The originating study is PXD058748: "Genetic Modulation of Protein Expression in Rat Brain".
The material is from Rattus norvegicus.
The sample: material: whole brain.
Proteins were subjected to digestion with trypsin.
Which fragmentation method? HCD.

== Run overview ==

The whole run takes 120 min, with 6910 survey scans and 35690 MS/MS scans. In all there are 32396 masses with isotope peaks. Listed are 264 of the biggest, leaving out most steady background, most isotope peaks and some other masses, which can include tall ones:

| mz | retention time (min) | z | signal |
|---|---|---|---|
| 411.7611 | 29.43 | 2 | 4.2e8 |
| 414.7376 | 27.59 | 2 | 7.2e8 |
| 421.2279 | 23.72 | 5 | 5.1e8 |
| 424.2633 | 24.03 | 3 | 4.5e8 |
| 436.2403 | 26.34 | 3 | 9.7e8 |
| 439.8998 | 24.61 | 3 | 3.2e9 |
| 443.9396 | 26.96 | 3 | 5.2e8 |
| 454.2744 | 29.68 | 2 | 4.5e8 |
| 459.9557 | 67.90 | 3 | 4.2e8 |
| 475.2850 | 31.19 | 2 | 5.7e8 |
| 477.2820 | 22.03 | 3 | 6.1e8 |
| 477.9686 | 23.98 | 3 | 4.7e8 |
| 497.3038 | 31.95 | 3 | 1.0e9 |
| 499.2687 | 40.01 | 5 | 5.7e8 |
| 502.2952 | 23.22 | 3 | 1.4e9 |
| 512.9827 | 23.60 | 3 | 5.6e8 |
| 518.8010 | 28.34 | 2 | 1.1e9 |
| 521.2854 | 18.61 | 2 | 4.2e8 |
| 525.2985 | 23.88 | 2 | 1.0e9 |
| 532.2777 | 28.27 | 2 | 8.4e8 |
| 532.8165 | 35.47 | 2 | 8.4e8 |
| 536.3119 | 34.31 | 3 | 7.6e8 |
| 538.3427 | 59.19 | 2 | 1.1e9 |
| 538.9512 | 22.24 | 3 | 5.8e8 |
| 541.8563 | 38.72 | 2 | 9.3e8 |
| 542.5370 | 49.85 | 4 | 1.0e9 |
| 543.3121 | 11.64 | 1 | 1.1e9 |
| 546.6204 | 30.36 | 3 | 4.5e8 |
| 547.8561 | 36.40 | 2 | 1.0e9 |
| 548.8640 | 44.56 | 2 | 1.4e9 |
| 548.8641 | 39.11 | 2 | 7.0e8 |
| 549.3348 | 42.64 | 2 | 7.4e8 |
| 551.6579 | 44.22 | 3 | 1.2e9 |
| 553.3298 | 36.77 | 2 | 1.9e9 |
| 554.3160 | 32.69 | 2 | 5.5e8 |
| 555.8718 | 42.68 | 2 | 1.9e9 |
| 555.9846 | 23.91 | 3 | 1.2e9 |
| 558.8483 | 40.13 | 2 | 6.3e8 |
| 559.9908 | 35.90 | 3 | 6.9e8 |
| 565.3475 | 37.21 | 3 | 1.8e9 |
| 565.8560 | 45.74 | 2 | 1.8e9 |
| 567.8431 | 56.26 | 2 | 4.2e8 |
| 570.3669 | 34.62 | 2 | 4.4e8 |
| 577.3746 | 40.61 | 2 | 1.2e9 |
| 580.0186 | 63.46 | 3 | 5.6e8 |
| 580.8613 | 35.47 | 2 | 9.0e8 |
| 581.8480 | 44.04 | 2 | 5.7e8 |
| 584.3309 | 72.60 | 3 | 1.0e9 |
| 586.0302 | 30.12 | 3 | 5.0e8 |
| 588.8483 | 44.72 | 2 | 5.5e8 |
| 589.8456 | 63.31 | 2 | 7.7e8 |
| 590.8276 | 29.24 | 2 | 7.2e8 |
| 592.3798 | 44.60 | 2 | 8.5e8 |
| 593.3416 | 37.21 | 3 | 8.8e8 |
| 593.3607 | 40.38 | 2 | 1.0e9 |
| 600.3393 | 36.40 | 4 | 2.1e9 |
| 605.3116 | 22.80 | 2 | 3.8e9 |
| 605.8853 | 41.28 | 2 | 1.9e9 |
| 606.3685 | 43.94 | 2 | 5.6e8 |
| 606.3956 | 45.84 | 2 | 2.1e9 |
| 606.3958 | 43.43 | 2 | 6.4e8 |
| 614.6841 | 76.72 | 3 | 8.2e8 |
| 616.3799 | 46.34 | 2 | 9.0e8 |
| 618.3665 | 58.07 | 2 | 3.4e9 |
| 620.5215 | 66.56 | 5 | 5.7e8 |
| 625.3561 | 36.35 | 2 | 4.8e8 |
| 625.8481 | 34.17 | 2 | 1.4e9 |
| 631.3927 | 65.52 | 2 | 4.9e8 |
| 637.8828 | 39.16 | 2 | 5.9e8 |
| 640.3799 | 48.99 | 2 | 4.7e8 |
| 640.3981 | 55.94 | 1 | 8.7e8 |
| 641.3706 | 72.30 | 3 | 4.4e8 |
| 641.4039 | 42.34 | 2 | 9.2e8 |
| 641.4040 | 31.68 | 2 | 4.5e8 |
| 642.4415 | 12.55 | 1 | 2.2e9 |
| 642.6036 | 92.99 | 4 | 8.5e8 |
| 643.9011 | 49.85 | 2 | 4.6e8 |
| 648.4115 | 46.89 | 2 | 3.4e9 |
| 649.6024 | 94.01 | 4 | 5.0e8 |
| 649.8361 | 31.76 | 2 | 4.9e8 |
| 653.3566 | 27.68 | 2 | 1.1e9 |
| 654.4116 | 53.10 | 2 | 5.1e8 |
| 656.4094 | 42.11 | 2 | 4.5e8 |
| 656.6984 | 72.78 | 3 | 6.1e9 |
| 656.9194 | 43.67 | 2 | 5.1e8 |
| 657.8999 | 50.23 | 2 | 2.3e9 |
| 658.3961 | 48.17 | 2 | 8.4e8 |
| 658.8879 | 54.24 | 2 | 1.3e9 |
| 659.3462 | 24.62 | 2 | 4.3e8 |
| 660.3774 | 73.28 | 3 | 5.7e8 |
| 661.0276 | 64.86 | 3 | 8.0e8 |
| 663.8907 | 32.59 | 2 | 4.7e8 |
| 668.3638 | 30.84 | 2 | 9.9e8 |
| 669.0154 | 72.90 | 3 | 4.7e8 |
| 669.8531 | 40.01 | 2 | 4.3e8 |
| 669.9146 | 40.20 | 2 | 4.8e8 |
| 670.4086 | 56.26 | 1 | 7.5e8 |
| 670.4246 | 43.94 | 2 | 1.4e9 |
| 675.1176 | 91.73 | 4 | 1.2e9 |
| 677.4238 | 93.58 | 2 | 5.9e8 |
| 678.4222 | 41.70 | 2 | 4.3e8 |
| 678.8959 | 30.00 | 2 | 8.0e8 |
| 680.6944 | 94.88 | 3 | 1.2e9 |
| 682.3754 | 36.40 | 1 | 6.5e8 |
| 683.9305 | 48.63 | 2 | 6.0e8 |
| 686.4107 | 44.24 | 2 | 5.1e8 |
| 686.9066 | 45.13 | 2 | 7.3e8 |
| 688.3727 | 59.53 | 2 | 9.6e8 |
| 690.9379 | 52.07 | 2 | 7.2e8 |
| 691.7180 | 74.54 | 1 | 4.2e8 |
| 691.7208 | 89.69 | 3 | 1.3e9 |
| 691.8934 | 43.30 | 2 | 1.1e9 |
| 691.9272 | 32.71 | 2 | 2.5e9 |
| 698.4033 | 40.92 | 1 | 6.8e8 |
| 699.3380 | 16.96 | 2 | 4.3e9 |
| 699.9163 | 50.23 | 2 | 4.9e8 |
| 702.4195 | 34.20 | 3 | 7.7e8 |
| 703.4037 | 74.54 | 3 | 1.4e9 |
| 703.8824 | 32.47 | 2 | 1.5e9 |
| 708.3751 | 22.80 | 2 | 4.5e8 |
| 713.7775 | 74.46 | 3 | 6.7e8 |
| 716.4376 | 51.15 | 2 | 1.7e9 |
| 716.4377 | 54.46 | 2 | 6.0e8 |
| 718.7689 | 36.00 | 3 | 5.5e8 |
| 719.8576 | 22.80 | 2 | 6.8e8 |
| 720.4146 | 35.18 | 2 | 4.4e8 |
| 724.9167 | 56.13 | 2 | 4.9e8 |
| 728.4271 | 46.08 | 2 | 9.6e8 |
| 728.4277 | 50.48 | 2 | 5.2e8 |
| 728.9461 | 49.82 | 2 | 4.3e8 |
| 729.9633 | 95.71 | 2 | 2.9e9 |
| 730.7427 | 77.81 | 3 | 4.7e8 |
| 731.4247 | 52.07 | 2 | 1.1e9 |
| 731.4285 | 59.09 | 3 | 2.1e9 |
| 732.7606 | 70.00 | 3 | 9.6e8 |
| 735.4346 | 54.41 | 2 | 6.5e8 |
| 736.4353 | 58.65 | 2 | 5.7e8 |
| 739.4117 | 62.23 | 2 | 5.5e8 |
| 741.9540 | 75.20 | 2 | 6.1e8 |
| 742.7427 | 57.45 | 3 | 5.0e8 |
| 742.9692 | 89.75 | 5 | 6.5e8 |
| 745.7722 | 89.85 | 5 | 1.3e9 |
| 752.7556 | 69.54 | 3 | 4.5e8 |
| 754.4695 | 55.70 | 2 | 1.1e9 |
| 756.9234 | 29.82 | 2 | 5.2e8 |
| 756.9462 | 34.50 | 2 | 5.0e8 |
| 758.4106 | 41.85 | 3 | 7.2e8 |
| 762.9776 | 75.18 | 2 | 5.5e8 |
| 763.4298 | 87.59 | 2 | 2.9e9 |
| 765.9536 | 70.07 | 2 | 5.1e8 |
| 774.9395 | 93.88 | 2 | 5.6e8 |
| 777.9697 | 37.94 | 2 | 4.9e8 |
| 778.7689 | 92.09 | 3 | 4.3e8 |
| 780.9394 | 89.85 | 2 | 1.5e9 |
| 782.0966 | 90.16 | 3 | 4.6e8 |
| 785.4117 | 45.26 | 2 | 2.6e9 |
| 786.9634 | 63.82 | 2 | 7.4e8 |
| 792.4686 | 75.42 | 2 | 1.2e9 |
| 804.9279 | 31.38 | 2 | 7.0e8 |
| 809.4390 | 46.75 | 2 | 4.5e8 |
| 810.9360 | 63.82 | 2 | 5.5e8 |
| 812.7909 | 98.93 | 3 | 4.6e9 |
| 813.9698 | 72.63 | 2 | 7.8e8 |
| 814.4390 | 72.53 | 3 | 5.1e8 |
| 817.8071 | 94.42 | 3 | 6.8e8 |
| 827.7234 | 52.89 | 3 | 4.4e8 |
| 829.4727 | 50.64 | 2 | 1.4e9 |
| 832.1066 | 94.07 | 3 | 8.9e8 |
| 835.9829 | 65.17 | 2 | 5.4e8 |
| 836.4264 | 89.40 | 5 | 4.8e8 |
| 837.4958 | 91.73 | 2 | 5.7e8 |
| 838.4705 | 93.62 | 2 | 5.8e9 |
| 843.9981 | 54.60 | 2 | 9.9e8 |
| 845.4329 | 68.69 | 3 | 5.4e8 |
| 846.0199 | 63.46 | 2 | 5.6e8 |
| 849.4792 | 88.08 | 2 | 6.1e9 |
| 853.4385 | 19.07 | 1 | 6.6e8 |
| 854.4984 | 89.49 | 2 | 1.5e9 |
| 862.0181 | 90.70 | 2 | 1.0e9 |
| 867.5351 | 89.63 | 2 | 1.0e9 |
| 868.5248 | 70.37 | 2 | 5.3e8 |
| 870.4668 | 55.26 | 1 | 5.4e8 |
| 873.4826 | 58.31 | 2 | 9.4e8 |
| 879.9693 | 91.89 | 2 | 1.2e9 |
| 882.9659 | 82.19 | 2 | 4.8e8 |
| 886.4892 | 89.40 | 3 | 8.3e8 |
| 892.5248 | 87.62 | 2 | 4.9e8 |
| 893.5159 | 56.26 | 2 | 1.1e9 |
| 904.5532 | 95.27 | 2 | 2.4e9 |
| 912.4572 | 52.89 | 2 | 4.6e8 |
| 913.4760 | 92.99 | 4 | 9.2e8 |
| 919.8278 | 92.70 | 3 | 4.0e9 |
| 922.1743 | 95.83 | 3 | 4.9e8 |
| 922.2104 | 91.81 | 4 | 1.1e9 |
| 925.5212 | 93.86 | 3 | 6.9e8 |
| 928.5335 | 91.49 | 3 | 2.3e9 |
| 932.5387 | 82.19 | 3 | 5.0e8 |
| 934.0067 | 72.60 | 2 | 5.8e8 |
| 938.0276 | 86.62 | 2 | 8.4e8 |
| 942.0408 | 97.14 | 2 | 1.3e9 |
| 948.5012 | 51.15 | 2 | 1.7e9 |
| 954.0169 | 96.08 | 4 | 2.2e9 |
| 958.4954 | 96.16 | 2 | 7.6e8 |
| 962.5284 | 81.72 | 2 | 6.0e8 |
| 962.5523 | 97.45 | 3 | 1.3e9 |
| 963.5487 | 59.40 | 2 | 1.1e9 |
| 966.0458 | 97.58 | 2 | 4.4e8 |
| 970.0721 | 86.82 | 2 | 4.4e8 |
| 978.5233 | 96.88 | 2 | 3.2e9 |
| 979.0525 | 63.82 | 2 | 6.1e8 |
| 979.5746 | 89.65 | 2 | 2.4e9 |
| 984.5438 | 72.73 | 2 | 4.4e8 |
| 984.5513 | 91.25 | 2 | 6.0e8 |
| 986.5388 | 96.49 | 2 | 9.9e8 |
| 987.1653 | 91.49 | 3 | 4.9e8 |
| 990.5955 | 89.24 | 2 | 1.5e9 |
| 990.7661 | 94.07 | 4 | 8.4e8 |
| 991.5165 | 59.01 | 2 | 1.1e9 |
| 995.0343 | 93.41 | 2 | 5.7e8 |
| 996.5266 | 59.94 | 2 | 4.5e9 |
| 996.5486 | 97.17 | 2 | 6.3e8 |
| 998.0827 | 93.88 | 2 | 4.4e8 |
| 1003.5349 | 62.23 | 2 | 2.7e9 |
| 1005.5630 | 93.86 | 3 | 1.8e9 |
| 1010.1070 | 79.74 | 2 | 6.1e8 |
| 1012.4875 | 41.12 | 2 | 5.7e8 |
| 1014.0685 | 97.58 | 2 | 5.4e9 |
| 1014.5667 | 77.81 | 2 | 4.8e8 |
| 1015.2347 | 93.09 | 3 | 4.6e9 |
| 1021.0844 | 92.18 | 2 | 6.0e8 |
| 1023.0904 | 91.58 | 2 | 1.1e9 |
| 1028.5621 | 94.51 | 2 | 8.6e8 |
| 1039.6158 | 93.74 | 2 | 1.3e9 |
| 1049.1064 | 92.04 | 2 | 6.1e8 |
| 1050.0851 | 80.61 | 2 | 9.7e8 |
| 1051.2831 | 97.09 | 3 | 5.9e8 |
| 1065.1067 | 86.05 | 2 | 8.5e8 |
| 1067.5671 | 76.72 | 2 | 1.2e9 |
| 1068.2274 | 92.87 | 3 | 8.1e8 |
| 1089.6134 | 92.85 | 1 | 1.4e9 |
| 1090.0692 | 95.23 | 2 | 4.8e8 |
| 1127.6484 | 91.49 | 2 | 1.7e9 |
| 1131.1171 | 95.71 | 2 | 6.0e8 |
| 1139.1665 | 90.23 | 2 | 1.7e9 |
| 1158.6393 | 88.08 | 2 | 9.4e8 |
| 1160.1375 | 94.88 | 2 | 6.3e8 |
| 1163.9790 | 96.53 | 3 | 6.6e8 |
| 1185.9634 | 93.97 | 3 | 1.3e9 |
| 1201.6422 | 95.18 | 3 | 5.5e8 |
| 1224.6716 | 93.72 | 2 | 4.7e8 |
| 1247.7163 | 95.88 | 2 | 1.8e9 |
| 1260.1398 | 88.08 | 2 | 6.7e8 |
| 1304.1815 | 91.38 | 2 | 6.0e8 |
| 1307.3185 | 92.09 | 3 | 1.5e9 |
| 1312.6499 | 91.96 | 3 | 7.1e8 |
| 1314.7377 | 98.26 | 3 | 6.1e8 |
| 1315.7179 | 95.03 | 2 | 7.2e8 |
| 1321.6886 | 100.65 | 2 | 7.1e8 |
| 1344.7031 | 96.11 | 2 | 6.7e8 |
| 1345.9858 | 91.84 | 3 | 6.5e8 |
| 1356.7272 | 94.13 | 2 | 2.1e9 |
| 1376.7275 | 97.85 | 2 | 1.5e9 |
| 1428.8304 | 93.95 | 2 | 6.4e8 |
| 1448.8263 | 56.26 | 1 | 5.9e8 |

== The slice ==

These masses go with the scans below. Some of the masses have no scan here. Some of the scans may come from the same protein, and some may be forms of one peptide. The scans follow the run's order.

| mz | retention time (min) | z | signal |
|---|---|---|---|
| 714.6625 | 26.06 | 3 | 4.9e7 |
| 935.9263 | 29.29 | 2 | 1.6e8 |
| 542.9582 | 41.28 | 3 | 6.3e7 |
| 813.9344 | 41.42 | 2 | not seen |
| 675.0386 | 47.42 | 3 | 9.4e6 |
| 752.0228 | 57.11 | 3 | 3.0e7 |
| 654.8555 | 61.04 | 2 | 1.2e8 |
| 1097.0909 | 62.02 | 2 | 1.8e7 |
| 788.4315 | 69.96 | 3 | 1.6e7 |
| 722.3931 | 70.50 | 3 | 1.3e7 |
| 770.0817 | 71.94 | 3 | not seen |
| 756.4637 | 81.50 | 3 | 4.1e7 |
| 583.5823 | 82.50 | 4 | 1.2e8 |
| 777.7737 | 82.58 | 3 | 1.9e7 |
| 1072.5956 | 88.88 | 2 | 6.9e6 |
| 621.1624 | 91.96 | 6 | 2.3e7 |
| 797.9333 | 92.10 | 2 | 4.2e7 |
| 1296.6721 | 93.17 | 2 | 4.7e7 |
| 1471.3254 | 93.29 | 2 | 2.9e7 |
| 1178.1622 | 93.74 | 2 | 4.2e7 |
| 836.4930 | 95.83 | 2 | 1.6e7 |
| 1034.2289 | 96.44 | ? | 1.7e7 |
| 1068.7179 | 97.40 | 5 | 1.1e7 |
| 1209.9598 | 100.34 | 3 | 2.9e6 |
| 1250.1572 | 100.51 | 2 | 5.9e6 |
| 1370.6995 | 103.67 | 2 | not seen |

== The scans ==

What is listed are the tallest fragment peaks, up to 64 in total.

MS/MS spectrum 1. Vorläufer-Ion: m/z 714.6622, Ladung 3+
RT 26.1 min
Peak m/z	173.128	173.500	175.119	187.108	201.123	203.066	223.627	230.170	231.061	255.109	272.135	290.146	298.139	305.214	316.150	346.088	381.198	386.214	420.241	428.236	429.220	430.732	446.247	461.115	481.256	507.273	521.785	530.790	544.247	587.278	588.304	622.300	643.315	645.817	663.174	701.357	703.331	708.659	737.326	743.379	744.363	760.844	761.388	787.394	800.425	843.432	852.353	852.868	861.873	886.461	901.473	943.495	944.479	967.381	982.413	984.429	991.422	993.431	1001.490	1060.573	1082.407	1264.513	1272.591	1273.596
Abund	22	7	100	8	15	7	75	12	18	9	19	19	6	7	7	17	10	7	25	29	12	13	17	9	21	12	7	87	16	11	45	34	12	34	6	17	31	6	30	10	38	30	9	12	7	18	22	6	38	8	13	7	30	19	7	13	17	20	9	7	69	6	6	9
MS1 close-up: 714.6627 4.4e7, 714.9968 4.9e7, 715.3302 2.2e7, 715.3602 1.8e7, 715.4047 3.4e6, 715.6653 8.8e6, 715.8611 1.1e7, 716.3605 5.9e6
ID: (tmtpro)-DSDDDDDVTVTVDRDR
Match probability: 0.99
Could also be: none
Peak annotations: 173.128 = internal VT-28, 175.119 = y1, 201.123 = internal VT, 203.066 = internal SD, 223.627 = y3(2+), 231.061 = internal DD, 272.135 = y2-18, 290.146 = y2, 298.139 = internal DVT-18, 305.214 = tag ion, 316.150 = internal DVT, 346.088 = internal DDD, 381.198 = y6(2+), 420.241 = b1, 428.236 = y3-18, 429.220 = y3-17, 430.732 = y7(2+), 446.247 = y3, 461.115 = internal DDDD, 481.256 = y8(2+), 507.273 = b2, 521.785 = y9-18(2+), 530.790 = y9(2+), 544.247 = y4-17, 588.304 = y10(2+), 622.300 = b3, 643.315 = y5-17, 645.817 = y11(2+), 703.331 = y12(2+), 708.659 = precursor-18(3+), 737.326 = b4, 743.379 = y6-18, 744.363 = y6-17, 760.844 = y13(2+), 761.388 = y6, 843.432 = y7-17, 852.353 = b5, 852.868 = y15-18(2+), 861.873 = y15(2+), 943.495 = y8-18, 944.479 = y8-17, 967.381 = b6, 984.429 = b15(2+), 1060.573 = y9, 1082.407 = b7, 1264.513 = b9-18, 1273.596 = y11-17

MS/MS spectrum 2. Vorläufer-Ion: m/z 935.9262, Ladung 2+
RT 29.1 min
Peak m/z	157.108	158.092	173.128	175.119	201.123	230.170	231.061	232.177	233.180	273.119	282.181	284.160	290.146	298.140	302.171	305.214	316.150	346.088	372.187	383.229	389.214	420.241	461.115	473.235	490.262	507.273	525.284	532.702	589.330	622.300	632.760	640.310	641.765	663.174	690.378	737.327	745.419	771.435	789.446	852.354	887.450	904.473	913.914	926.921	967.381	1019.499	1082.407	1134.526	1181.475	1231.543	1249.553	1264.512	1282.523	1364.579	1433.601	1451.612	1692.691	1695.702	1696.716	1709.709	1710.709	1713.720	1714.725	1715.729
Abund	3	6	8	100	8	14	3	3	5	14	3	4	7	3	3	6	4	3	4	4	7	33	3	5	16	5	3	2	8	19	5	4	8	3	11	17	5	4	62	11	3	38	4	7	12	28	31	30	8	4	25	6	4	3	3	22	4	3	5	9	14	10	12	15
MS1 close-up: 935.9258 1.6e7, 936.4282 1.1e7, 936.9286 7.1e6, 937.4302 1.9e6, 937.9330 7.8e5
Relative to scan 1, this peptide measures about 271.13 Da lighter. Recurring here: that scan's b2, b3, b4, b5, b6, b7, y1 and y2. Shifted by that mass: scan 1's y6 to 490.262 (y4 here), y9 to 789.446 (y7 here).
ID: (tmtpro)-DSDDDDDVTVTVDR
Match probability: 0.99
Could also be: none
Peak annotations: 157.108 = y1-18, 158.092 = y1-17, 173.128 = internal VT-28, 175.119 = y1, 201.123 = internal VT, 231.061 = internal DD, 273.119 = y2-17, 284.160 = internal TVT-18, 290.146 = y2, 298.140 = internal DVT-18, 302.171 = internal TVT, 305.214 = tag ion, 316.150 = internal DVT, 346.088 = internal DDD, 372.187 = y3-17, 389.214 = y3, 420.241 = b1, 461.115 = internal DDDD, 473.235 = y4-17, 490.262 = y4, 507.273 = b2, 589.330 = y5, 622.300 = b3, 690.378 = y6, 737.327 = b4, 771.435 = y7-18, 789.446 = y7, 852.354 = b5, 887.450 = y8-17, 904.473 = y8, 926.921 = precursor-18(2+), 967.381 = b6, 1019.499 = y9, 1082.407 = b7, 1134.526 = y10, 1181.475 = b8, 1231.543 = y11-18, 1249.553 = y11, 1264.512 = b9-18, 1282.523 = b9, 1364.579 = y12, 1433.601 = y13-18, 1451.612 = y13

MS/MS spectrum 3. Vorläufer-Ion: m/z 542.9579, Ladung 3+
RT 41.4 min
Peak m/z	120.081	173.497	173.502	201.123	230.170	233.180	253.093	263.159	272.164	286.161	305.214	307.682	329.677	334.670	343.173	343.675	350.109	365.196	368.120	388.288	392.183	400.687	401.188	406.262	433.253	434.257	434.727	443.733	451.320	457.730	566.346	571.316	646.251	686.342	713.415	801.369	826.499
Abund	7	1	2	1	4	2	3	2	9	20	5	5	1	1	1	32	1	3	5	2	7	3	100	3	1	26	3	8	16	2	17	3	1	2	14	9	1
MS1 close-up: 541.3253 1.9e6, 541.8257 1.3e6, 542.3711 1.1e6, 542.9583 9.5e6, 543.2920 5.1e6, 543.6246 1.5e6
ID: (tmtpro)-EHDDIFDK(tmtpro)
Match probability: 0.99
Could also be: none
Peak annotations: 120.081 = imm F, 253.093 = internal HD, 286.161 = b2(2+), 305.214 = tag ion, 334.670 = b3-18(2+), 343.675 = b3(2+), 368.120 = internal HDD, 392.183 = b4-18(2+), 401.188 = b4(2+), 406.262 = a1, 434.257 = b1, 451.320 = y1, 457.730 = b5(2+), 566.346 = y2, 571.316 = b2, 686.342 = b3, 713.415 = y3, 801.369 = b4, 826.499 = y4

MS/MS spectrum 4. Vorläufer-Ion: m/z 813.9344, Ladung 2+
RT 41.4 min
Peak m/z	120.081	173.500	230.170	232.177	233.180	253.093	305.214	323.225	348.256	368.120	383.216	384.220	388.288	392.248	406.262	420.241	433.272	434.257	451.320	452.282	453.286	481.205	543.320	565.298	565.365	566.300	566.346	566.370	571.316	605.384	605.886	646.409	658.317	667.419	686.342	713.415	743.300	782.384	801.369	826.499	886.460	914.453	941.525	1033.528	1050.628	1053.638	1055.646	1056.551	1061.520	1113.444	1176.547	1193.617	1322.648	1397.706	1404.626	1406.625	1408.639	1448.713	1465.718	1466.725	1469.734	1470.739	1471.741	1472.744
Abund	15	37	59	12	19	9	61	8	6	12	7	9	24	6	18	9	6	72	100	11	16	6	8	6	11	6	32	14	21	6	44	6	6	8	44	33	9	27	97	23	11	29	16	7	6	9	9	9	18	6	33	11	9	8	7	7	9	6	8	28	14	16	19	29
The same neutral mass as scan 3, at another charge and at about the same time. Recurring here: scan 3's b1, b2, b3, b4, y1, y2, y3 and y4.
ID: (tmtpro)-EHDDIFDK(tmtpro)
Match probability: 0.99
Could also be: none
Peak annotations: 120.081 = imm F, 253.093 = internal HD, 305.214 = tag ion, 368.120 = internal HDD, 406.262 = a1, 434.257 = b1, 451.320 = y1, 481.205 = internal HDDI, 543.320 = a2, 566.346 = y2, 571.316 = b2, 686.342 = b3, 713.415 = y3, 801.369 = b4, 826.499 = y4, 886.460 = a5, 914.453 = b5, 941.525 = y5, 1033.528 = a6, 1056.551 = y6, 1061.520 = b6, 1176.547 = b7, 1193.617 = y7

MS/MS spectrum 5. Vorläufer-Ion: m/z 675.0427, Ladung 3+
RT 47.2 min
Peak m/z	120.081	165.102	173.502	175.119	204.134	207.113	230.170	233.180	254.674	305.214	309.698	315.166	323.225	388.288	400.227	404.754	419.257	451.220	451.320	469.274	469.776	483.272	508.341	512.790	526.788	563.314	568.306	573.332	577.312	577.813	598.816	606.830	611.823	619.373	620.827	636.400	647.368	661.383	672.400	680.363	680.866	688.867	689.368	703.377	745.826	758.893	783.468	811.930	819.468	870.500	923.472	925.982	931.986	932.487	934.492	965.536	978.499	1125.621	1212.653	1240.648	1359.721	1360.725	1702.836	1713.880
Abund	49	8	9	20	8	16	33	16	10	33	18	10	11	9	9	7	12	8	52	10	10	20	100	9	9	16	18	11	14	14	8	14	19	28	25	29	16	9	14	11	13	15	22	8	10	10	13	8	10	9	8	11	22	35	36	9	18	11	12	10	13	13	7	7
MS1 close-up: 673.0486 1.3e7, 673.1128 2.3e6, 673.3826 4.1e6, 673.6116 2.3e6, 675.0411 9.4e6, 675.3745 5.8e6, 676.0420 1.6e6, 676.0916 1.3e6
ID: (tmtpro)-REVFESTSFQGK(tmtpro)
Match probability: 0.99
Could also be: none
Peak annotations: 120.081 = imm F, 254.674 = y2(2+), 305.214 = tag ion, 451.320 = y1, 483.272 = b5(2+), 508.341 = y2, 526.788 = b6(2+), 568.306 = b7-18(2+), 573.332 = b2-17, 577.312 = b7(2+), 577.813 = b7(2+) M+1, 611.823 = b8-18(2+), 619.373 = y3-17, 620.827 = b8(2+), 636.400 = y3, 672.400 = b3-17, 783.468 = y4, 819.468 = b4-17, 870.500 = y5, 965.536 = b5, 1212.653 = a8, 1240.648 = b8

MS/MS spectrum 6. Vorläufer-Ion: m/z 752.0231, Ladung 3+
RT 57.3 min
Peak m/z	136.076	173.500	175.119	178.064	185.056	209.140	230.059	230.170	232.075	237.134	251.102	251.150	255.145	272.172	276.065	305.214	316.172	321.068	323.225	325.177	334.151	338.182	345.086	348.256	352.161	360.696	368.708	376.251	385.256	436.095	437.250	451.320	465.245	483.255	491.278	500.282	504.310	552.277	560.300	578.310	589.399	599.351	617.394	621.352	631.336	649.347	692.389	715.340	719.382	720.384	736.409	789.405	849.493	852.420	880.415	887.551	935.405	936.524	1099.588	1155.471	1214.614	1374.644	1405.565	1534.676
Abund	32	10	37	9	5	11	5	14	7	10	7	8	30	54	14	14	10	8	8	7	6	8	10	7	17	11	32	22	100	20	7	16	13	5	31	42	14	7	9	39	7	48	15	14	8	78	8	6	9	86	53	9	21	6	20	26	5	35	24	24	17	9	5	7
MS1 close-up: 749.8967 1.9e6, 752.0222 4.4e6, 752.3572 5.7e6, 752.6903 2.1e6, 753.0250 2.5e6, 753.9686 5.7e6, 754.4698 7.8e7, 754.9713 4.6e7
ID: (tmtpro)-ADSAAC(cam)C(cam)DYSLHVDIPR
Match probability: 0.99
Could also be: none
Peak annotations: 136.076 = imm Y, 175.119 = y1, 209.140 = internal HV-28, 232.075 = internal AC(cam), 237.134 = internal HV, 251.102 = internal YS, 251.150 = internal LH, 255.145 = y2-17, 272.172 = y2, 276.065 = internal C(cam)D, 305.214 = tag ion, 321.068 = internal C(cam)C(cam), 338.182 = internal SLH, 348.256 = a1, 352.161 = internal HVD, 368.708 = y6(2+), 376.251 = b1, 385.256 = y3, 436.095 = internal C(cam)C(cam)D, 437.250 = internal SLHV, 465.245 = internal LHVD, 483.255 = y4-17, 491.278 = b2, 500.282 = y4, 560.300 = b3-18, 578.310 = b3, 599.351 = y5, 621.352 = a4, 631.336 = b4-18, 649.347 = b4, 692.389 = a5, 719.382 = y6-17, 720.384 = b5, 736.409 = y6, 849.493 = y7, 852.420 = a6, 880.415 = b6, 935.405 = b14(2+), 936.524 = y8, 1099.588 = y9, 1155.471 = b8, 1214.614 = y10, 1374.644 = y11, 1405.565 = b10, 1534.676 = y12

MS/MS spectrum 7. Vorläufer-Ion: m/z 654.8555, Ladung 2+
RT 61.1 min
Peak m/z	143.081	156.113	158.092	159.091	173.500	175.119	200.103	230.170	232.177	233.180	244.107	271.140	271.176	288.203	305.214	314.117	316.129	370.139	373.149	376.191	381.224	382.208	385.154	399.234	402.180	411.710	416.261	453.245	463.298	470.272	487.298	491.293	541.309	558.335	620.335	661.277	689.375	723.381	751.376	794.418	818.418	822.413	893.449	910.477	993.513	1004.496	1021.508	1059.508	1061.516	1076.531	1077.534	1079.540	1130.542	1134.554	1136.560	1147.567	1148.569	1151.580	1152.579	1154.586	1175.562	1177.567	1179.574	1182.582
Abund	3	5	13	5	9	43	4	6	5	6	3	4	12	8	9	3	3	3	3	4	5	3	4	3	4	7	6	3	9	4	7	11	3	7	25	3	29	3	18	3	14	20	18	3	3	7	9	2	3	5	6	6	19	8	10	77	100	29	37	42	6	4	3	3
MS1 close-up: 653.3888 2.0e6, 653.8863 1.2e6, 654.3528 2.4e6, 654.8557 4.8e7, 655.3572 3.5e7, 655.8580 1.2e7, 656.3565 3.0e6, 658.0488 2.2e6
ID: (tmtpro)-WEMAAQLR
Match probability: 0.99
Could also be: none
Peak annotations: 158.092 = y1-17, 159.091 = imm W, 175.119 = y1, 271.140 = internal AAQ, 271.176 = y2-17, 288.203 = y2, 305.214 = tag ion, 399.234 = y3-17, 402.180 = internal MAAQ, 416.261 = y3, 463.298 = a1, 470.272 = y4-17, 487.298 = y4, 491.293 = b1, 541.309 = y5-17, 558.335 = y5, 620.335 = b2, 689.375 = y6, 723.381 = a3, 751.376 = b3, 794.418 = a4, 818.418 = y7, 822.413 = b4, 893.449 = b5, 993.513 = a6, 1021.508 = b6

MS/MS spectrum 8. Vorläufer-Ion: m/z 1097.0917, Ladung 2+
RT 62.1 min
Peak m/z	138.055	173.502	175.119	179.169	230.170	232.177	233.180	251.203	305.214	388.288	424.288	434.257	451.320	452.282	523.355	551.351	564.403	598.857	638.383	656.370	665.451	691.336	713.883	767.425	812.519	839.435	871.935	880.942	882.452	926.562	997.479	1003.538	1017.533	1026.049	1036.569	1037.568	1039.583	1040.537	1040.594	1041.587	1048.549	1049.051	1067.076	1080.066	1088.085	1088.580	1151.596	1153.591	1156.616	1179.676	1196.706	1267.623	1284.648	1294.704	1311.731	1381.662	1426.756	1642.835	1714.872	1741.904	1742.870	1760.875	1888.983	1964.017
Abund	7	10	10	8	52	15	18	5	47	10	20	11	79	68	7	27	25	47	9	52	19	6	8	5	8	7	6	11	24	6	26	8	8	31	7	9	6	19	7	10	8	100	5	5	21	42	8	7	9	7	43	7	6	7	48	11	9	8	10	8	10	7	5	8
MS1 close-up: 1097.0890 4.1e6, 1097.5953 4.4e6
ID: (tmtpro)-FVSEDDRNNFTLK(tmtpro)
Match probability: 0.99
Could also be: none
Peak annotations: 305.214 = tag ion, 424.288 = a1, 451.320 = y1, 452.282 = b1, 523.355 = a2, 551.351 = b2, 564.403 = y2, 598.857 = y7(2+), 638.383 = b3, 656.370 = y8(2+), 665.451 = y3, 691.336 = b9(2+), 713.883 = y9(2+), 767.425 = b4, 812.519 = y4, 871.935 = b12(2+), 882.452 = b5, 926.562 = y5, 997.479 = b6, 1088.085 = precursor-18(2+), 1088.580 = precursor-17(2+), 1179.676 = y7-17, 1196.706 = y7, 1267.623 = b8, 1294.704 = y8-17, 1311.731 = y8, 1381.662 = b9, 1426.756 = y9, 1642.835 = y11, 1714.872 = a12, 1741.904 = y12, 1742.870 = b12

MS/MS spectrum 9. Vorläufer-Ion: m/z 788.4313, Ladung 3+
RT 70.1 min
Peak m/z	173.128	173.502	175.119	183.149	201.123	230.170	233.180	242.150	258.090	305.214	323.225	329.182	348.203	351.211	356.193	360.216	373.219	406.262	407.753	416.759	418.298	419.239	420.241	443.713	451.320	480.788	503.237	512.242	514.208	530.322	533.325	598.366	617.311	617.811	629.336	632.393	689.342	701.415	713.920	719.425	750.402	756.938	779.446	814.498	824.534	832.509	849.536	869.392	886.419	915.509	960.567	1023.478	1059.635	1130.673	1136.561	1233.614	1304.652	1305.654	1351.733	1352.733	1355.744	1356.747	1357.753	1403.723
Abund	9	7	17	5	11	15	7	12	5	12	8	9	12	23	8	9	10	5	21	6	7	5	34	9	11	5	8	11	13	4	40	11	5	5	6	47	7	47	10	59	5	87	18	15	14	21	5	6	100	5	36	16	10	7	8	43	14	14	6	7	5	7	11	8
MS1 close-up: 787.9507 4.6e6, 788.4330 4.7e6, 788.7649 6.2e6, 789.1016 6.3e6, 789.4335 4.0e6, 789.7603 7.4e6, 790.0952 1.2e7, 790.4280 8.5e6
ID: (tmtpro)-DIVSLQVAPLHPC(cam)QQPTR
Match probability: 0.99
Could also be: none
Peak annotations: 173.128 = internal SL-28, 175.119 = y1, 201.123 = internal SL, 242.150 = internal LQ, 258.090 = internal PC(cam), 305.214 = tag ion, 329.182 = internal SLQ, 348.203 = internal PLH, 356.193 = y3-17, 373.219 = y3, 419.239 = internal APLH, 420.241 = b1, 443.713 = y7(2+), 503.237 = y8-18(2+), 512.242 = y8(2+), 514.208 = internal PC(cam)QQ, 533.325 = b2, 617.311 = y10(2+), 617.811 = y10(2+) M+1, 629.336 = y5, 632.393 = b3, 701.415 = b4-18, 719.425 = b4, 779.446 = b12-17(2+), 814.498 = b5-18, 832.509 = b5, 869.392 = y7-17, 886.419 = y7, 960.567 = b6, 1023.478 = y8, 1059.635 = b7, 1130.673 = b8, 1136.561 = y9, 1233.614 = y10, 1304.652 = y11, 1305.654 = y11 M+1, 1403.723 = y12

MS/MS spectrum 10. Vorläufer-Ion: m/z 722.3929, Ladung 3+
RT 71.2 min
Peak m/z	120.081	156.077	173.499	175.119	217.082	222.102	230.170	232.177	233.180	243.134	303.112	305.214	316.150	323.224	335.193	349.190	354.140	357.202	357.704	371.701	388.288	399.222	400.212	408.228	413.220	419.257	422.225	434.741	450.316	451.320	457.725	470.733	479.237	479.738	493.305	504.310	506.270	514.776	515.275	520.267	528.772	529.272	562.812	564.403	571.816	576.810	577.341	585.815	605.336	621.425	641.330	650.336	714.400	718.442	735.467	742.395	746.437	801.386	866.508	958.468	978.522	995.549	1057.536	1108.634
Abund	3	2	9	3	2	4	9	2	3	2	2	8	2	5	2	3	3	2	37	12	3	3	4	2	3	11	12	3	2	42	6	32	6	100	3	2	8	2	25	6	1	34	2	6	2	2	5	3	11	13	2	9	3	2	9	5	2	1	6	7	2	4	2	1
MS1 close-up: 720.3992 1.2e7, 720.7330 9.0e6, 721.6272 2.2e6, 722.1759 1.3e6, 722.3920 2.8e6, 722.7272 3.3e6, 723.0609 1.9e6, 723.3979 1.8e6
ID: (tmtpro)-NWHTDVIEMNGIK(tmtpro)
Match probability: 0.99
Could also be: none
Peak annotations: 217.082 = internal TD, 243.134 = internal IE, 303.112 = internal MNG, 305.214 = tag ion, 316.150 = internal TDV, 354.140 = internal HTD, 371.701 = b3(2+), 413.220 = b4-18(2+), 419.257 = b1, 422.225 = b4(2+), 451.320 = y1, 470.733 = b5-18(2+), 479.738 = b5(2+), 520.267 = b6-18(2+), 529.272 = b6(2+), 564.403 = y2, 576.810 = b7-18(2+), 577.341 = a2, 585.815 = b7(2+), 605.336 = b2, 621.425 = y3, 641.330 = b8-18(2+), 650.336 = b8(2+), 714.400 = a3, 718.442 = y4-17, 735.467 = y4, 742.395 = b3, 801.386 = b11(2+), 866.508 = y5, 958.468 = b5, 978.522 = y6-17, 995.549 = y6, 1057.536 = b6, 1108.634 = y7

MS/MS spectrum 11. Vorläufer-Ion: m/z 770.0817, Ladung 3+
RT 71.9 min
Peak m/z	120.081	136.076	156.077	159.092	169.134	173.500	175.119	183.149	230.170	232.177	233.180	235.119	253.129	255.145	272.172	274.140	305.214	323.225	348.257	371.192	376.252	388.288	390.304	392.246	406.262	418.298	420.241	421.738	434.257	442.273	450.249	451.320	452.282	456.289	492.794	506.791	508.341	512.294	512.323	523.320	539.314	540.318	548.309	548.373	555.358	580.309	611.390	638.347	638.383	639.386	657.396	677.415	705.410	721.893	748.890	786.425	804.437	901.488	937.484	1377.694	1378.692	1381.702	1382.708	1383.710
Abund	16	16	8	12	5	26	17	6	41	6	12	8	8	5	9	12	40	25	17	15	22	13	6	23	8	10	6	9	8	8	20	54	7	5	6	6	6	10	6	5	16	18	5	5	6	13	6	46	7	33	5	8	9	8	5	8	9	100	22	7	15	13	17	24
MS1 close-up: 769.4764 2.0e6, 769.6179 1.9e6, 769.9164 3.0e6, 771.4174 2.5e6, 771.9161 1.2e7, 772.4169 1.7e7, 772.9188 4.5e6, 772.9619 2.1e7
ID: (tmtpro)-TIDAHGLM(ox)VLPGGVDVHTR
Match probability: 0.90
Could also be: none
Peak annotations: 175.119 = y1, 305.214 = tag ion, 406.262 = b1, 421.738 = b5(2+), 450.249 = b6(2+), 506.791 = b7(2+), 512.294 = y4, 580.309 = b8(2+), 677.415 = a4, 705.410 = b4, 937.484 = y9

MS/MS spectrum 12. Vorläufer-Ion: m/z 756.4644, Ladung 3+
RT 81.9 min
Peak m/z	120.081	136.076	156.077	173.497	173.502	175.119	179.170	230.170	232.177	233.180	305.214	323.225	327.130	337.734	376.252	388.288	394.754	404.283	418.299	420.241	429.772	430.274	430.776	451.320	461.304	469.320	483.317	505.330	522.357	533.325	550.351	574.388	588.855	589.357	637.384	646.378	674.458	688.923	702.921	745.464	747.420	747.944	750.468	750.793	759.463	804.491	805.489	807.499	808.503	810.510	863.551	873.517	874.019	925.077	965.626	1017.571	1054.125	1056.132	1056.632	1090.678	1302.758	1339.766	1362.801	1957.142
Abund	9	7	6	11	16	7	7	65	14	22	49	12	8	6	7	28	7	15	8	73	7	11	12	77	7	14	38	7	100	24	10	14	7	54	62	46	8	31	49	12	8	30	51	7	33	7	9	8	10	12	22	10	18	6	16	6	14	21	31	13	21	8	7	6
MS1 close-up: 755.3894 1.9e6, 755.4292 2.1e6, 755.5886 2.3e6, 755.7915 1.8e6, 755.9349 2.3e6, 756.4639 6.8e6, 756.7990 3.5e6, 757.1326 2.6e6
ID: (tmtpro)-DIK(tmtpro)PDNLLLDAK(tmtpro)
Match probability: 0.99
Could also be: none
Peak annotations: 305.214 = tag ion, 327.130 = internal PDN, 420.241 = b1, 451.320 = y1, 483.317 = b3(2+), 505.330 = a2, 522.357 = y2, 533.325 = b2, 589.357 = b5(2+), 637.384 = y3, 646.378 = b6(2+), 702.921 = b7(2+), 750.468 = y4, 750.793 = precursor-17(3+), 759.463 = b8(2+), 863.551 = y5, 873.517 = b10(2+), 874.019 = b10(2+) M+1, 965.626 = b3, 1090.678 = y7, 1302.758 = y9

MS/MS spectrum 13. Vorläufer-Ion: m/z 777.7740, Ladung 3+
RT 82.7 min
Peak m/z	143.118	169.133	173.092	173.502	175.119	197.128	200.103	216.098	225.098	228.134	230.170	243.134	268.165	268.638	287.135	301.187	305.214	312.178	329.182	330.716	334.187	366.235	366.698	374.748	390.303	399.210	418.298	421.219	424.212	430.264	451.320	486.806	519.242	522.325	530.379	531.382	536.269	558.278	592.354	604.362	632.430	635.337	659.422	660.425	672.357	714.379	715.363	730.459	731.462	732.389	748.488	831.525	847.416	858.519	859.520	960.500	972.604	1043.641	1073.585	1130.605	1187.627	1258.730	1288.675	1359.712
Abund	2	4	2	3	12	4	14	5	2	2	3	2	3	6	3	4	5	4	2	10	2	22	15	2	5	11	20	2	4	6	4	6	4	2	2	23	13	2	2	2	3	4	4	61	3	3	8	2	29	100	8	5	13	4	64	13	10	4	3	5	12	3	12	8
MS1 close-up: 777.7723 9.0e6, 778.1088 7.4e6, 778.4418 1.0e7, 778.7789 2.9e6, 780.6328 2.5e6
ID: (tmtpro)-LLEAQIATGGIIDPVHSHR
Match probability: 0.99
Could also be: none
Peak annotations: 169.133 = internal PV-28, 173.092 = internal AT, 175.119 = y1, 197.128 = internal PV, 200.103 = internal AQ, 216.098 = internal TGG, 225.098 = internal HS, 228.134 = internal GGI, 243.134 = internal LE, 268.638 = y4(2+), 287.135 = internal ATGG, 305.214 = tag ion, 312.178 = y2, 329.182 = internal TGGI, 334.187 = internal PVH, 366.698 = y6(2+), 390.303 = a1, 399.210 = y3, 418.298 = b1, 421.219 = internal PVHS, 424.212 = y7(2+), 519.242 = y4-17, 531.382 = b2, 536.269 = y4, 558.278 = internal PVHSH, 632.430 = a3, 635.337 = y5, 660.425 = b3, 714.379 = y6-18, 715.363 = y6-17, 731.462 = b4, 732.389 = y6, 831.525 = a5, 847.416 = y7, 859.520 = b5, 960.500 = y8, 972.604 = b6, 1043.641 = b7, 1073.585 = y9, 1130.605 = y10, 1187.627 = y11, 1258.730 = b10, 1288.675 = y12, 1359.712 = y13

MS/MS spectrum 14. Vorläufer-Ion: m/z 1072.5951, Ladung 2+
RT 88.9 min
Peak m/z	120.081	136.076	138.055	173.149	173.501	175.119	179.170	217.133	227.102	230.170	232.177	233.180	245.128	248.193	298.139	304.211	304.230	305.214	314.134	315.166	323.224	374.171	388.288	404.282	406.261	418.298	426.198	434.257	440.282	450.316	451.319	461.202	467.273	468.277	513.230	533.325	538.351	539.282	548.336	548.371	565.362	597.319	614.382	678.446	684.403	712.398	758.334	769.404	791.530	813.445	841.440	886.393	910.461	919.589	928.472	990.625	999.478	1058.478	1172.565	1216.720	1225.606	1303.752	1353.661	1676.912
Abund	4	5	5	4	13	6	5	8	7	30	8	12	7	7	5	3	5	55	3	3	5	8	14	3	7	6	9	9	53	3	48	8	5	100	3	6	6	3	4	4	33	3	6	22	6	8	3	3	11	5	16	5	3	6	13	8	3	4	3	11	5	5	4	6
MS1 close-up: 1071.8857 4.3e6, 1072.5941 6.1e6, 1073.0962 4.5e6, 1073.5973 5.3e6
ID: (tmtpro)-YPFESPEAQLLNK(tmtpro)
Match probability: 0.99
Could also be: none
Peak annotations: 120.081 = imm F, 136.076 = imm Y, 217.133 = internal PF-28, 227.102 = internal PE, 245.128 = internal PF, 298.139 = internal PEA, 305.214 = tag ion, 314.134 = internal ESP, 374.171 = internal PFE, 426.198 = internal PEAQ, 440.282 = a1, 451.319 = y1, 461.202 = internal PFES, 468.277 = b1, 539.282 = internal PEAQL, 548.336 = y2-17, 565.362 = y2, 678.446 = y3, 684.403 = a3, 712.398 = b3, 791.530 = y4, 813.445 = a4, 841.440 = b4, 910.461 = b5-18, 919.589 = y5, 928.472 = b5, 990.625 = y6, 1216.720 = y8, 1225.606 = b8, 1303.752 = y9, 1353.661 = b9, 1676.912 = y12

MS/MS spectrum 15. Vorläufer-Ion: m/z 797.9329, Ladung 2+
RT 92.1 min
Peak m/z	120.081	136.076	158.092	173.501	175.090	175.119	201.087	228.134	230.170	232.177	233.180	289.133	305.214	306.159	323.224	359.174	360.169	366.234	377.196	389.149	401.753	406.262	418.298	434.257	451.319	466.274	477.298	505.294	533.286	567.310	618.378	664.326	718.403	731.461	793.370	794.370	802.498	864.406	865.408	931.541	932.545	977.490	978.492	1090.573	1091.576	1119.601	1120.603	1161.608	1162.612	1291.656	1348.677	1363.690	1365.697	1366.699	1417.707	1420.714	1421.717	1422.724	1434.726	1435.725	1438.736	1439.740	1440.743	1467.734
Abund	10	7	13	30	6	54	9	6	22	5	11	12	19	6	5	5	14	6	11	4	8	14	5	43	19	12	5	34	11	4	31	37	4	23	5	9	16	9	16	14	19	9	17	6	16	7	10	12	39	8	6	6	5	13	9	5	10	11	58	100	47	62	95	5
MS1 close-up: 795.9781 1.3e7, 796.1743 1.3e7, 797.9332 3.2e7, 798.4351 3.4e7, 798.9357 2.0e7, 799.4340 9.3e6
ID: (tmtpro)-EALLAEMGVAMR
Match probability: 0.99
Could also be: none
Peak annotations: 158.092 = y1-17, 175.119 = y1, 228.134 = internal GVA, 289.133 = y2-17, 305.214 = tag ion, 306.159 = y2, 359.174 = internal MGVA, 360.169 = y3-17, 377.196 = y3, 389.149 = internal AEMG, 406.262 = a1, 434.257 = b1, 477.298 = a2, 505.294 = b2, 533.286 = y5, 618.378 = b3, 664.326 = y6, 731.461 = b4, 793.370 = y7, 802.498 = b5, 864.406 = y8, 931.541 = b6, 977.490 = y9, 1090.573 = y10, 1119.601 = b8, 1161.608 = y11

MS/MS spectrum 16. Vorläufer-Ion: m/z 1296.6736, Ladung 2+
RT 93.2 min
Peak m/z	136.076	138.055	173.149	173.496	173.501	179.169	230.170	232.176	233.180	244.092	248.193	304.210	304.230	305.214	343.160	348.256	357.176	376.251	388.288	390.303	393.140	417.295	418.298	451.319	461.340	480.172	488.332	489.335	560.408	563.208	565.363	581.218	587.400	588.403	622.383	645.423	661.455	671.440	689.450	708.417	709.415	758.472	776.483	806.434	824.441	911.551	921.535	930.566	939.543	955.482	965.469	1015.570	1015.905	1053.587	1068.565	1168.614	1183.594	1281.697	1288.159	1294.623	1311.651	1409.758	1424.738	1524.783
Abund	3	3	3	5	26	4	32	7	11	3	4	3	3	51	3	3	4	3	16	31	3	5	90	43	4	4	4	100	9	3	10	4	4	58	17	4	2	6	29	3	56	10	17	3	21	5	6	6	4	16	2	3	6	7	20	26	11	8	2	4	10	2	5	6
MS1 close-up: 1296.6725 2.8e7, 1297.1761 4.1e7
ID: (tmtpro)-LAVTSYNDIQDLMDSGNK(tmtpro)
Match probability: 0.99
Could also be: none
Peak annotations: 136.076 = imm Y, 244.092 = internal QD, 305.214 = tag ion, 343.160 = internal NDI, 357.176 = internal DIQ, 390.303 = a1, 393.140 = internal YND, 418.298 = b1, 451.319 = y1, 461.340 = a2, 480.172 = internal SYND, 489.335 = b2, 560.408 = a3, 565.363 = y2, 588.403 = b3, 622.383 = y3, 661.455 = a4, 671.440 = b4-18, 689.450 = b4, 709.415 = y4, 758.472 = b5-18, 776.483 = b5, 806.434 = y5-18, 824.441 = y5, 911.551 = a6, 921.535 = b6-18, 939.543 = b6, 955.482 = y6, 1053.587 = b7, 1068.565 = y7, 1168.614 = b8, 1183.594 = y8, 1281.697 = b9, 1288.159 = precursor-17(2+), 1294.623 = y9-17, 1311.651 = y9, 1409.758 = b10, 1424.738 = y10, 1524.783 = b11

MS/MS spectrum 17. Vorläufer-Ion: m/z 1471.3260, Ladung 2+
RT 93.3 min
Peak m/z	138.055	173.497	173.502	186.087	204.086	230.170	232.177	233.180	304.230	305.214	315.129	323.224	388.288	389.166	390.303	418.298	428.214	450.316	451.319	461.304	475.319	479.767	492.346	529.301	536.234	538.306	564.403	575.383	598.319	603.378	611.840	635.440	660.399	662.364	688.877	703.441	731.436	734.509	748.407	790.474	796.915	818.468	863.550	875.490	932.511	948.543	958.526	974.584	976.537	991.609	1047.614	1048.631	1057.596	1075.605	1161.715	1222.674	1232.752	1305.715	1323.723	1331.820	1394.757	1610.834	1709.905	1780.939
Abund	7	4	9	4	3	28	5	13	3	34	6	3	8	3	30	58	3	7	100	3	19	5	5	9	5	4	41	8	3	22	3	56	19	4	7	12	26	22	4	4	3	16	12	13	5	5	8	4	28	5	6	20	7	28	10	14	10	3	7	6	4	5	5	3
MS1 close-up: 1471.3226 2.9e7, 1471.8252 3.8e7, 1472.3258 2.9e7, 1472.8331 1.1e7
ID: (tmtpro)-IGQGASGTVFTATDVALGQEVAIK(tmtpro)
Match probability: 0.99
Could also be: none
Peak annotations: 186.087 = internal GQ, 305.214 = tag ion, 315.129 = internal GQE, 389.166 = internal TATD, 390.303 = a1, 418.298 = b1, 428.214 = internal LGQE, 451.319 = y1, 475.319 = b2, 564.403 = y2, 575.383 = a3, 603.378 = b3, 635.440 = y3, 660.399 = b4, 703.441 = a5, 731.436 = b5, 734.509 = y4, 790.474 = a6, 818.468 = b6, 863.550 = y5, 875.490 = b7, 948.543 = a8, 958.526 = b8-18, 974.584 = y6-17, 976.537 = b8, 991.609 = y6, 1047.614 = a9, 1048.631 = y7, 1057.596 = b9-18, 1075.605 = b9, 1161.715 = y8, 1222.674 = b10, 1232.752 = y9, 1305.715 = b11-18, 1323.723 = b11, 1331.820 = y10, 1394.757 = b12, 1610.834 = b14, 1709.905 = b15, 1780.939 = b16

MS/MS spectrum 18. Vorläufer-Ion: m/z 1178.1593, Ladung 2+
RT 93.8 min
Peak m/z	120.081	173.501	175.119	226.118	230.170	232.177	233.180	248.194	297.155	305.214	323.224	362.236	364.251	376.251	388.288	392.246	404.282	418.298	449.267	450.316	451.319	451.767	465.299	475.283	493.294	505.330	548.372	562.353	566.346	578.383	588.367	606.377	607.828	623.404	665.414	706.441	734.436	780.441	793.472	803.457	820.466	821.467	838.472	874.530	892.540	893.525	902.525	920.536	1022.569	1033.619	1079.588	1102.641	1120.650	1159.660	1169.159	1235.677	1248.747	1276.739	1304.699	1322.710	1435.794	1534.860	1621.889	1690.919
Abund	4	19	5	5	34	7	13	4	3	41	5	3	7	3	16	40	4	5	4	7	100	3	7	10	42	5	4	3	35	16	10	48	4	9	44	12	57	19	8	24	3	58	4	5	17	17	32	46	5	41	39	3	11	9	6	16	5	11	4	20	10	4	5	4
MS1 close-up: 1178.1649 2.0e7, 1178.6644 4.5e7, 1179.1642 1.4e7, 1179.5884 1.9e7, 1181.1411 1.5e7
ID: (tmtpro)-STLQSVISGVGELDVDK(tmtpro)
Match probability: 0.90
Could also be: none
Peak annotations: 305.214 = tag ion, 364.251 = a1, 392.246 = b1, 451.319 = y1, 465.299 = a2, 475.283 = b2-18, 493.294 = b2, 566.346 = y2, 578.383 = a3, 588.367 = b3-18, 606.377 = b3, 665.414 = y3, 706.441 = a4, 734.436 = b4, 780.441 = y4, 793.472 = a5, 803.457 = b5-18, 821.467 = b5, 892.540 = a6, 893.525 = y5, 902.525 = b6-18, 920.536 = b6, 1022.569 = y6, 1033.619 = b7, 1079.588 = y7, 1102.641 = b8-18, 1120.650 = b8, 1159.660 = b9-18, 1169.159 = precursor-18(2+), 1235.677 = y9, 1248.747 = a10, 1276.739 = b10, 1304.699 = y10-18, 1322.710 = y10, 1435.794 = y11, 1534.860 = y12, 1621.889 = y13, 1690.919 = b14

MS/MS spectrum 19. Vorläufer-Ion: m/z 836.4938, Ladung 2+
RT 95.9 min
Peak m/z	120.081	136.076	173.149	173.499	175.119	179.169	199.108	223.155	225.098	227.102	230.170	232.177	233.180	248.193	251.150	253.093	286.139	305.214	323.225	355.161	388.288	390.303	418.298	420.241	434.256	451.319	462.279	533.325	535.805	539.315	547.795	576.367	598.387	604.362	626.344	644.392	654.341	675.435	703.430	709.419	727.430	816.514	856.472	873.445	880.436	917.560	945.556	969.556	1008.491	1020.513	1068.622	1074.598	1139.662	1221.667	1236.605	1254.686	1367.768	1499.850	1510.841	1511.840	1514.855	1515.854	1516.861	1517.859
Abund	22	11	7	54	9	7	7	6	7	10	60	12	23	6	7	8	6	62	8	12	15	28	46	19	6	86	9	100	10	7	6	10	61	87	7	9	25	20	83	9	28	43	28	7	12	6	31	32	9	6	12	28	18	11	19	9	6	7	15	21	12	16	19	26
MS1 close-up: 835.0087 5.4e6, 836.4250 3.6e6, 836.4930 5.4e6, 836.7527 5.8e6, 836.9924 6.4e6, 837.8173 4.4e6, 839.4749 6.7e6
ID: (tmtpro)-LDAVLEEFK(tmtpro)
Match probability: 0.99
Could also be: none
Peak annotations: 120.081 = imm F, 286.139 = internal DAV, 305.214 = tag ion, 390.303 = a1, 418.298 = b1, 451.319 = y1, 533.325 = b2, 576.367 = a3, 598.387 = y2, 604.362 = b3, 675.435 = a4, 703.430 = b4, 709.419 = y3-18, 727.430 = y3, 816.514 = b5, 856.472 = y4, 917.560 = a6, 945.556 = b6, 969.556 = y5, 1068.622 = y6, 1074.598 = b7, 1139.662 = y7, 1221.667 = b8, 1254.686 = y8

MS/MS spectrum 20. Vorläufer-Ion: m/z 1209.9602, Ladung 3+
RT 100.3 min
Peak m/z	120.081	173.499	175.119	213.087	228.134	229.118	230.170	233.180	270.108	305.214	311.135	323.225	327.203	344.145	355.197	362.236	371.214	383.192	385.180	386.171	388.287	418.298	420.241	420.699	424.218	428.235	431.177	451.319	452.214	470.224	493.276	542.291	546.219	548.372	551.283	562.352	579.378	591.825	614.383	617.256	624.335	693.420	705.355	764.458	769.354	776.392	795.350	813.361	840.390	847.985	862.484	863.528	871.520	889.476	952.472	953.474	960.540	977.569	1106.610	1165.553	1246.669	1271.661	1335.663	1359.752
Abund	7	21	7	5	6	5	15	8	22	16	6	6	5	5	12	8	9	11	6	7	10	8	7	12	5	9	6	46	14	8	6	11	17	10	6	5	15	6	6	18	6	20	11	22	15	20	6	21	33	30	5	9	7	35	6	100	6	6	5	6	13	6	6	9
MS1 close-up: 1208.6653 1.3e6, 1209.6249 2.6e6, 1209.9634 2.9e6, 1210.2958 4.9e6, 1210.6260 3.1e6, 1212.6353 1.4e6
ID: (tmtpro)-GMM(ox)EALPDGLSVEDILNVLGM(ox)ENVANQK(tmtpro)
Match probability: 0.90
Could also be: (tmtpro)-GM(ox)MEALPDGLSVEDILNVLGM(ox)ENVANQK(tmtpro) (0.05)
Too few site-determining ions to place the modification firmly.
Peak annotations (first sequence): 270.108 = internal PDG, 305.214 = tag ion, 327.203 = internal LNV, 344.145 = internal VED, 362.236 = b1, 383.192 = internal LPDG, 431.177 = internal SVED, 451.319 = y1, 470.224 = internal PDGLS, 493.276 = b2, 562.352 = y2-17, 579.378 = y2, 693.420 = y3, 705.355 = b4-64, 764.458 = y4, 769.354 = b4, 776.392 = b5-64, 840.390 = b5, 863.528 = y5, 889.476 = b6-64, 953.474 = b6, 960.540 = y6-17, 977.569 = y6, 1106.610 = y7, 1165.553 = b8, 1246.669 = y9-64, 1271.661 = b10-64, 1335.663 = b10, 1359.752 = y10-64

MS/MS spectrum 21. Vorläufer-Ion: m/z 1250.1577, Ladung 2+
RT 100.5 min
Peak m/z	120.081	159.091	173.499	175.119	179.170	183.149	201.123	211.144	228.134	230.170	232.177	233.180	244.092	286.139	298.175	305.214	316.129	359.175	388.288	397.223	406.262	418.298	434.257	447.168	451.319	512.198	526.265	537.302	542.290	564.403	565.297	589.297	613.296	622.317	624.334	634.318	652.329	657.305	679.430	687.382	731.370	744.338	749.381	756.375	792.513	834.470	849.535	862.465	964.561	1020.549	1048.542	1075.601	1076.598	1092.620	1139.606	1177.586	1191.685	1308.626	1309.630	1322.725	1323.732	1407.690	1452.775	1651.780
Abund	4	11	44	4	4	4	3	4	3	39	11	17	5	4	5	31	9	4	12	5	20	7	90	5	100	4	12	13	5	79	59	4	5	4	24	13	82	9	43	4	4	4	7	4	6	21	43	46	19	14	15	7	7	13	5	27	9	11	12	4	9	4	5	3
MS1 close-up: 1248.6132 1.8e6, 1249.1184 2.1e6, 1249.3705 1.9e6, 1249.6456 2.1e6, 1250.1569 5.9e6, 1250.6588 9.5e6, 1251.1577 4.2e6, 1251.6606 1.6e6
ID: (tmtpro)-EMSPLWEMVQDGIDLK(tmtpro)
Match probability: 0.99
Could also be: none
Peak annotations: 159.091 = imm W, 183.149 = internal PL-28, 211.144 = internal PL, 228.134 = internal VQ, 244.092 = internal QD, 286.139 = internal DGI, 298.175 = internal SPL, 305.214 = tag ion, 316.129 = internal WE, 359.175 = internal MVQ, 397.223 = internal PLW, 406.262 = a1, 434.257 = b1, 447.168 = internal WEM, 451.319 = y1, 526.265 = internal PLWE, 537.302 = a2, 564.403 = y2, 565.297 = b2, 624.334 = a3, 634.318 = b3-18, 652.329 = b3, 657.305 = internal PLWEM, 679.430 = y3, 731.370 = b4-18, 749.381 = b4, 756.375 = internal PLWEMV, 792.513 = y4, 834.470 = a5, 849.535 = y5, 862.465 = b5, 964.561 = y6, 1020.549 = a6, 1048.542 = b6, 1075.601 = y7-17, 1076.598 = y7-17 M+1, 1092.620 = y7, 1177.586 = b7, 1191.685 = y8, 1308.626 = b8, 1309.630 = b8 M+1, 1322.725 = y9, 1407.690 = b9

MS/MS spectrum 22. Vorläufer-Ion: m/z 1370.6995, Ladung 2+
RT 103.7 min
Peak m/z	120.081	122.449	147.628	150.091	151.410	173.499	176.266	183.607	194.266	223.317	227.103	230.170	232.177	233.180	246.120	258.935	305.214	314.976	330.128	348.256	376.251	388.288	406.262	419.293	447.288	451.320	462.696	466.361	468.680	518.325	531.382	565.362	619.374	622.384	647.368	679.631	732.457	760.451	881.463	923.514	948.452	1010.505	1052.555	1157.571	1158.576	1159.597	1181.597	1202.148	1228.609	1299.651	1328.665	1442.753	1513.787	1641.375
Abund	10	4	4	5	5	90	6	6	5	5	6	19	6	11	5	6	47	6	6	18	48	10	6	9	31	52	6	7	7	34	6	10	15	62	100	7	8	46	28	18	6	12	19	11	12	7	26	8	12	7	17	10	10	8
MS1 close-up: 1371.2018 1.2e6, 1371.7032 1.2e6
ID: (tmtpro)-AAAEIYEEFLAAFEGSDGNK(tmtpro)
Match probability: 0.99
Could also be: none
Peak annotations: 120.081 = imm F, 305.214 = tag ion, 348.256 = a1, 376.251 = b1, 419.293 = a2, 447.288 = b2, 451.320 = y1, 518.325 = b3, 565.362 = y2, 619.374 = a4, 622.384 = y3, 647.368 = b4, 732.457 = a5, 760.451 = b5, 881.463 = y6, 923.514 = b6, 1010.505 = y7, 1052.555 = b7, 1157.571 = y8, 1158.576 = y8 M+1, 1181.597 = b8, 1228.609 = y9, 1299.651 = y10, 1328.665 = b9

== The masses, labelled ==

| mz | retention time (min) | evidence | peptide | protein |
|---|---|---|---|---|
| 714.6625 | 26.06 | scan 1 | (tmtpro)-DSDDDDDVTVTVDRDR | Stx1a |
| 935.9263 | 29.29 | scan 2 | (tmtpro)-DSDDDDDVTVTVDR | Stx1a |
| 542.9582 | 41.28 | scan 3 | (tmtpro)-EHDDIFDK(tmtpro) | Opa1 |
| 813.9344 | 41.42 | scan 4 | (tmtpro)-EHDDIFDK(tmtpro) | Opa1 |
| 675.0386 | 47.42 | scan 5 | (tmtpro)-REVFESTSFQGK(tmtpro) | Fbxo41 |
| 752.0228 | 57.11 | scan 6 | (tmtpro)-ADSAAC(cam)C(cam)DYSLHVDIPR | Dpysl4 |
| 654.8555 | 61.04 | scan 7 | (tmtpro)-WEMAAQLR | Nefh |
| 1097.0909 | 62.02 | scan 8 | (tmtpro)-FVSEDDRNNFTLK(tmtpro) | Hspa4 |
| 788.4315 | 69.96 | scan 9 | (tmtpro)-DIVSLQVAPLHPC(cam)QQPTR | Fbxo41 |
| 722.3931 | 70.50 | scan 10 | (tmtpro)-NWHTDVIEMNGIK(tmtpro) | Abr |
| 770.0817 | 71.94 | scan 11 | (tmtpro)-TIDAHGLM(ox)VLPGGVDVHTR | Dpysl4 |
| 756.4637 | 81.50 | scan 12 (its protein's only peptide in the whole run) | (tmtpro)-DIK(tmtpro)PDNLLLDAK(tmtpro) | Stk38l (rests on one peptide) |
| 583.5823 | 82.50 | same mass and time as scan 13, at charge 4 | (tmtpro)-LLEAQIATGGIIDPVHSHR | Plec |
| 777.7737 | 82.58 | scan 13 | (tmtpro)-LLEAQIATGGIIDPVHSHR | Plec |
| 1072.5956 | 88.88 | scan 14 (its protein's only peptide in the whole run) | (tmtpro)-YPFESPEAQLLNK(tmtpro) | Rrm1 (rests on one peptide) |
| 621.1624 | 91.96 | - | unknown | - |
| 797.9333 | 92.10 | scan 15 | (tmtpro)-EALLAEMGVAMR | Kif1a |
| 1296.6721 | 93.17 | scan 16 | (tmtpro)-LAVTSYNDIQDLMDSGNK(tmtpro) | Kif1a |
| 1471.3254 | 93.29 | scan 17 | (tmtpro)-IGQGASGTVFTATDVALGQEVAIK(tmtpro) | Pak2 |
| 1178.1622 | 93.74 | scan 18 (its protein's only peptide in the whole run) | (tmtpro)-STLQSVISGVGELDVDK(tmtpro) | Cep41 (rests on one peptide) |
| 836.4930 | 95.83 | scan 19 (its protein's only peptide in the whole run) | (tmtpro)-LDAVLEEFK(tmtpro) | Cnnm3 (rests on one peptide) |
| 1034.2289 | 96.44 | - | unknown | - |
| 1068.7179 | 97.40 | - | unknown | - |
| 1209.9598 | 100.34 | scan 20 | (tmtpro)-GMM(ox)EALPDGLSVEDILNVLGM(ox)ENVANQK(tmtpro) (site uncertain) | Scg2 |
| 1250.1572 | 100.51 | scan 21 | (tmtpro)-EMSPLWEMVQDGIDLK(tmtpro) | Nfs1 |
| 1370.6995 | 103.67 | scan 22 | (tmtpro)-AAAEIYEEFLAAFEGSDGNK(tmtpro) | U2surp |

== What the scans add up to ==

- Scans 1 and 2: 2 peptides of Syntaxin-1A (Stx1a, P32851). These scans cover residues 13-28 of its 288 residues.
- Scans 5 and 9: 2 peptides of F-box protein 41 (Fbxo41, A0A0G2K9A9). These scans cover residues 81-92 and 710-727 of its 952 residues.
- Scans 6 and 11: 2 peptides of Dihydropyrimidinase-related protein 4 (Dpysl4, Q62951). These scans cover residues 49-67 and 119-135 of its 564 residues.
- Scans 15 and 16: 2 peptides of Kinesin-like protein KIF1A (Kif1a, F1M4A4). These scans cover residues 184-201 and 475-486 of its 1707 residues.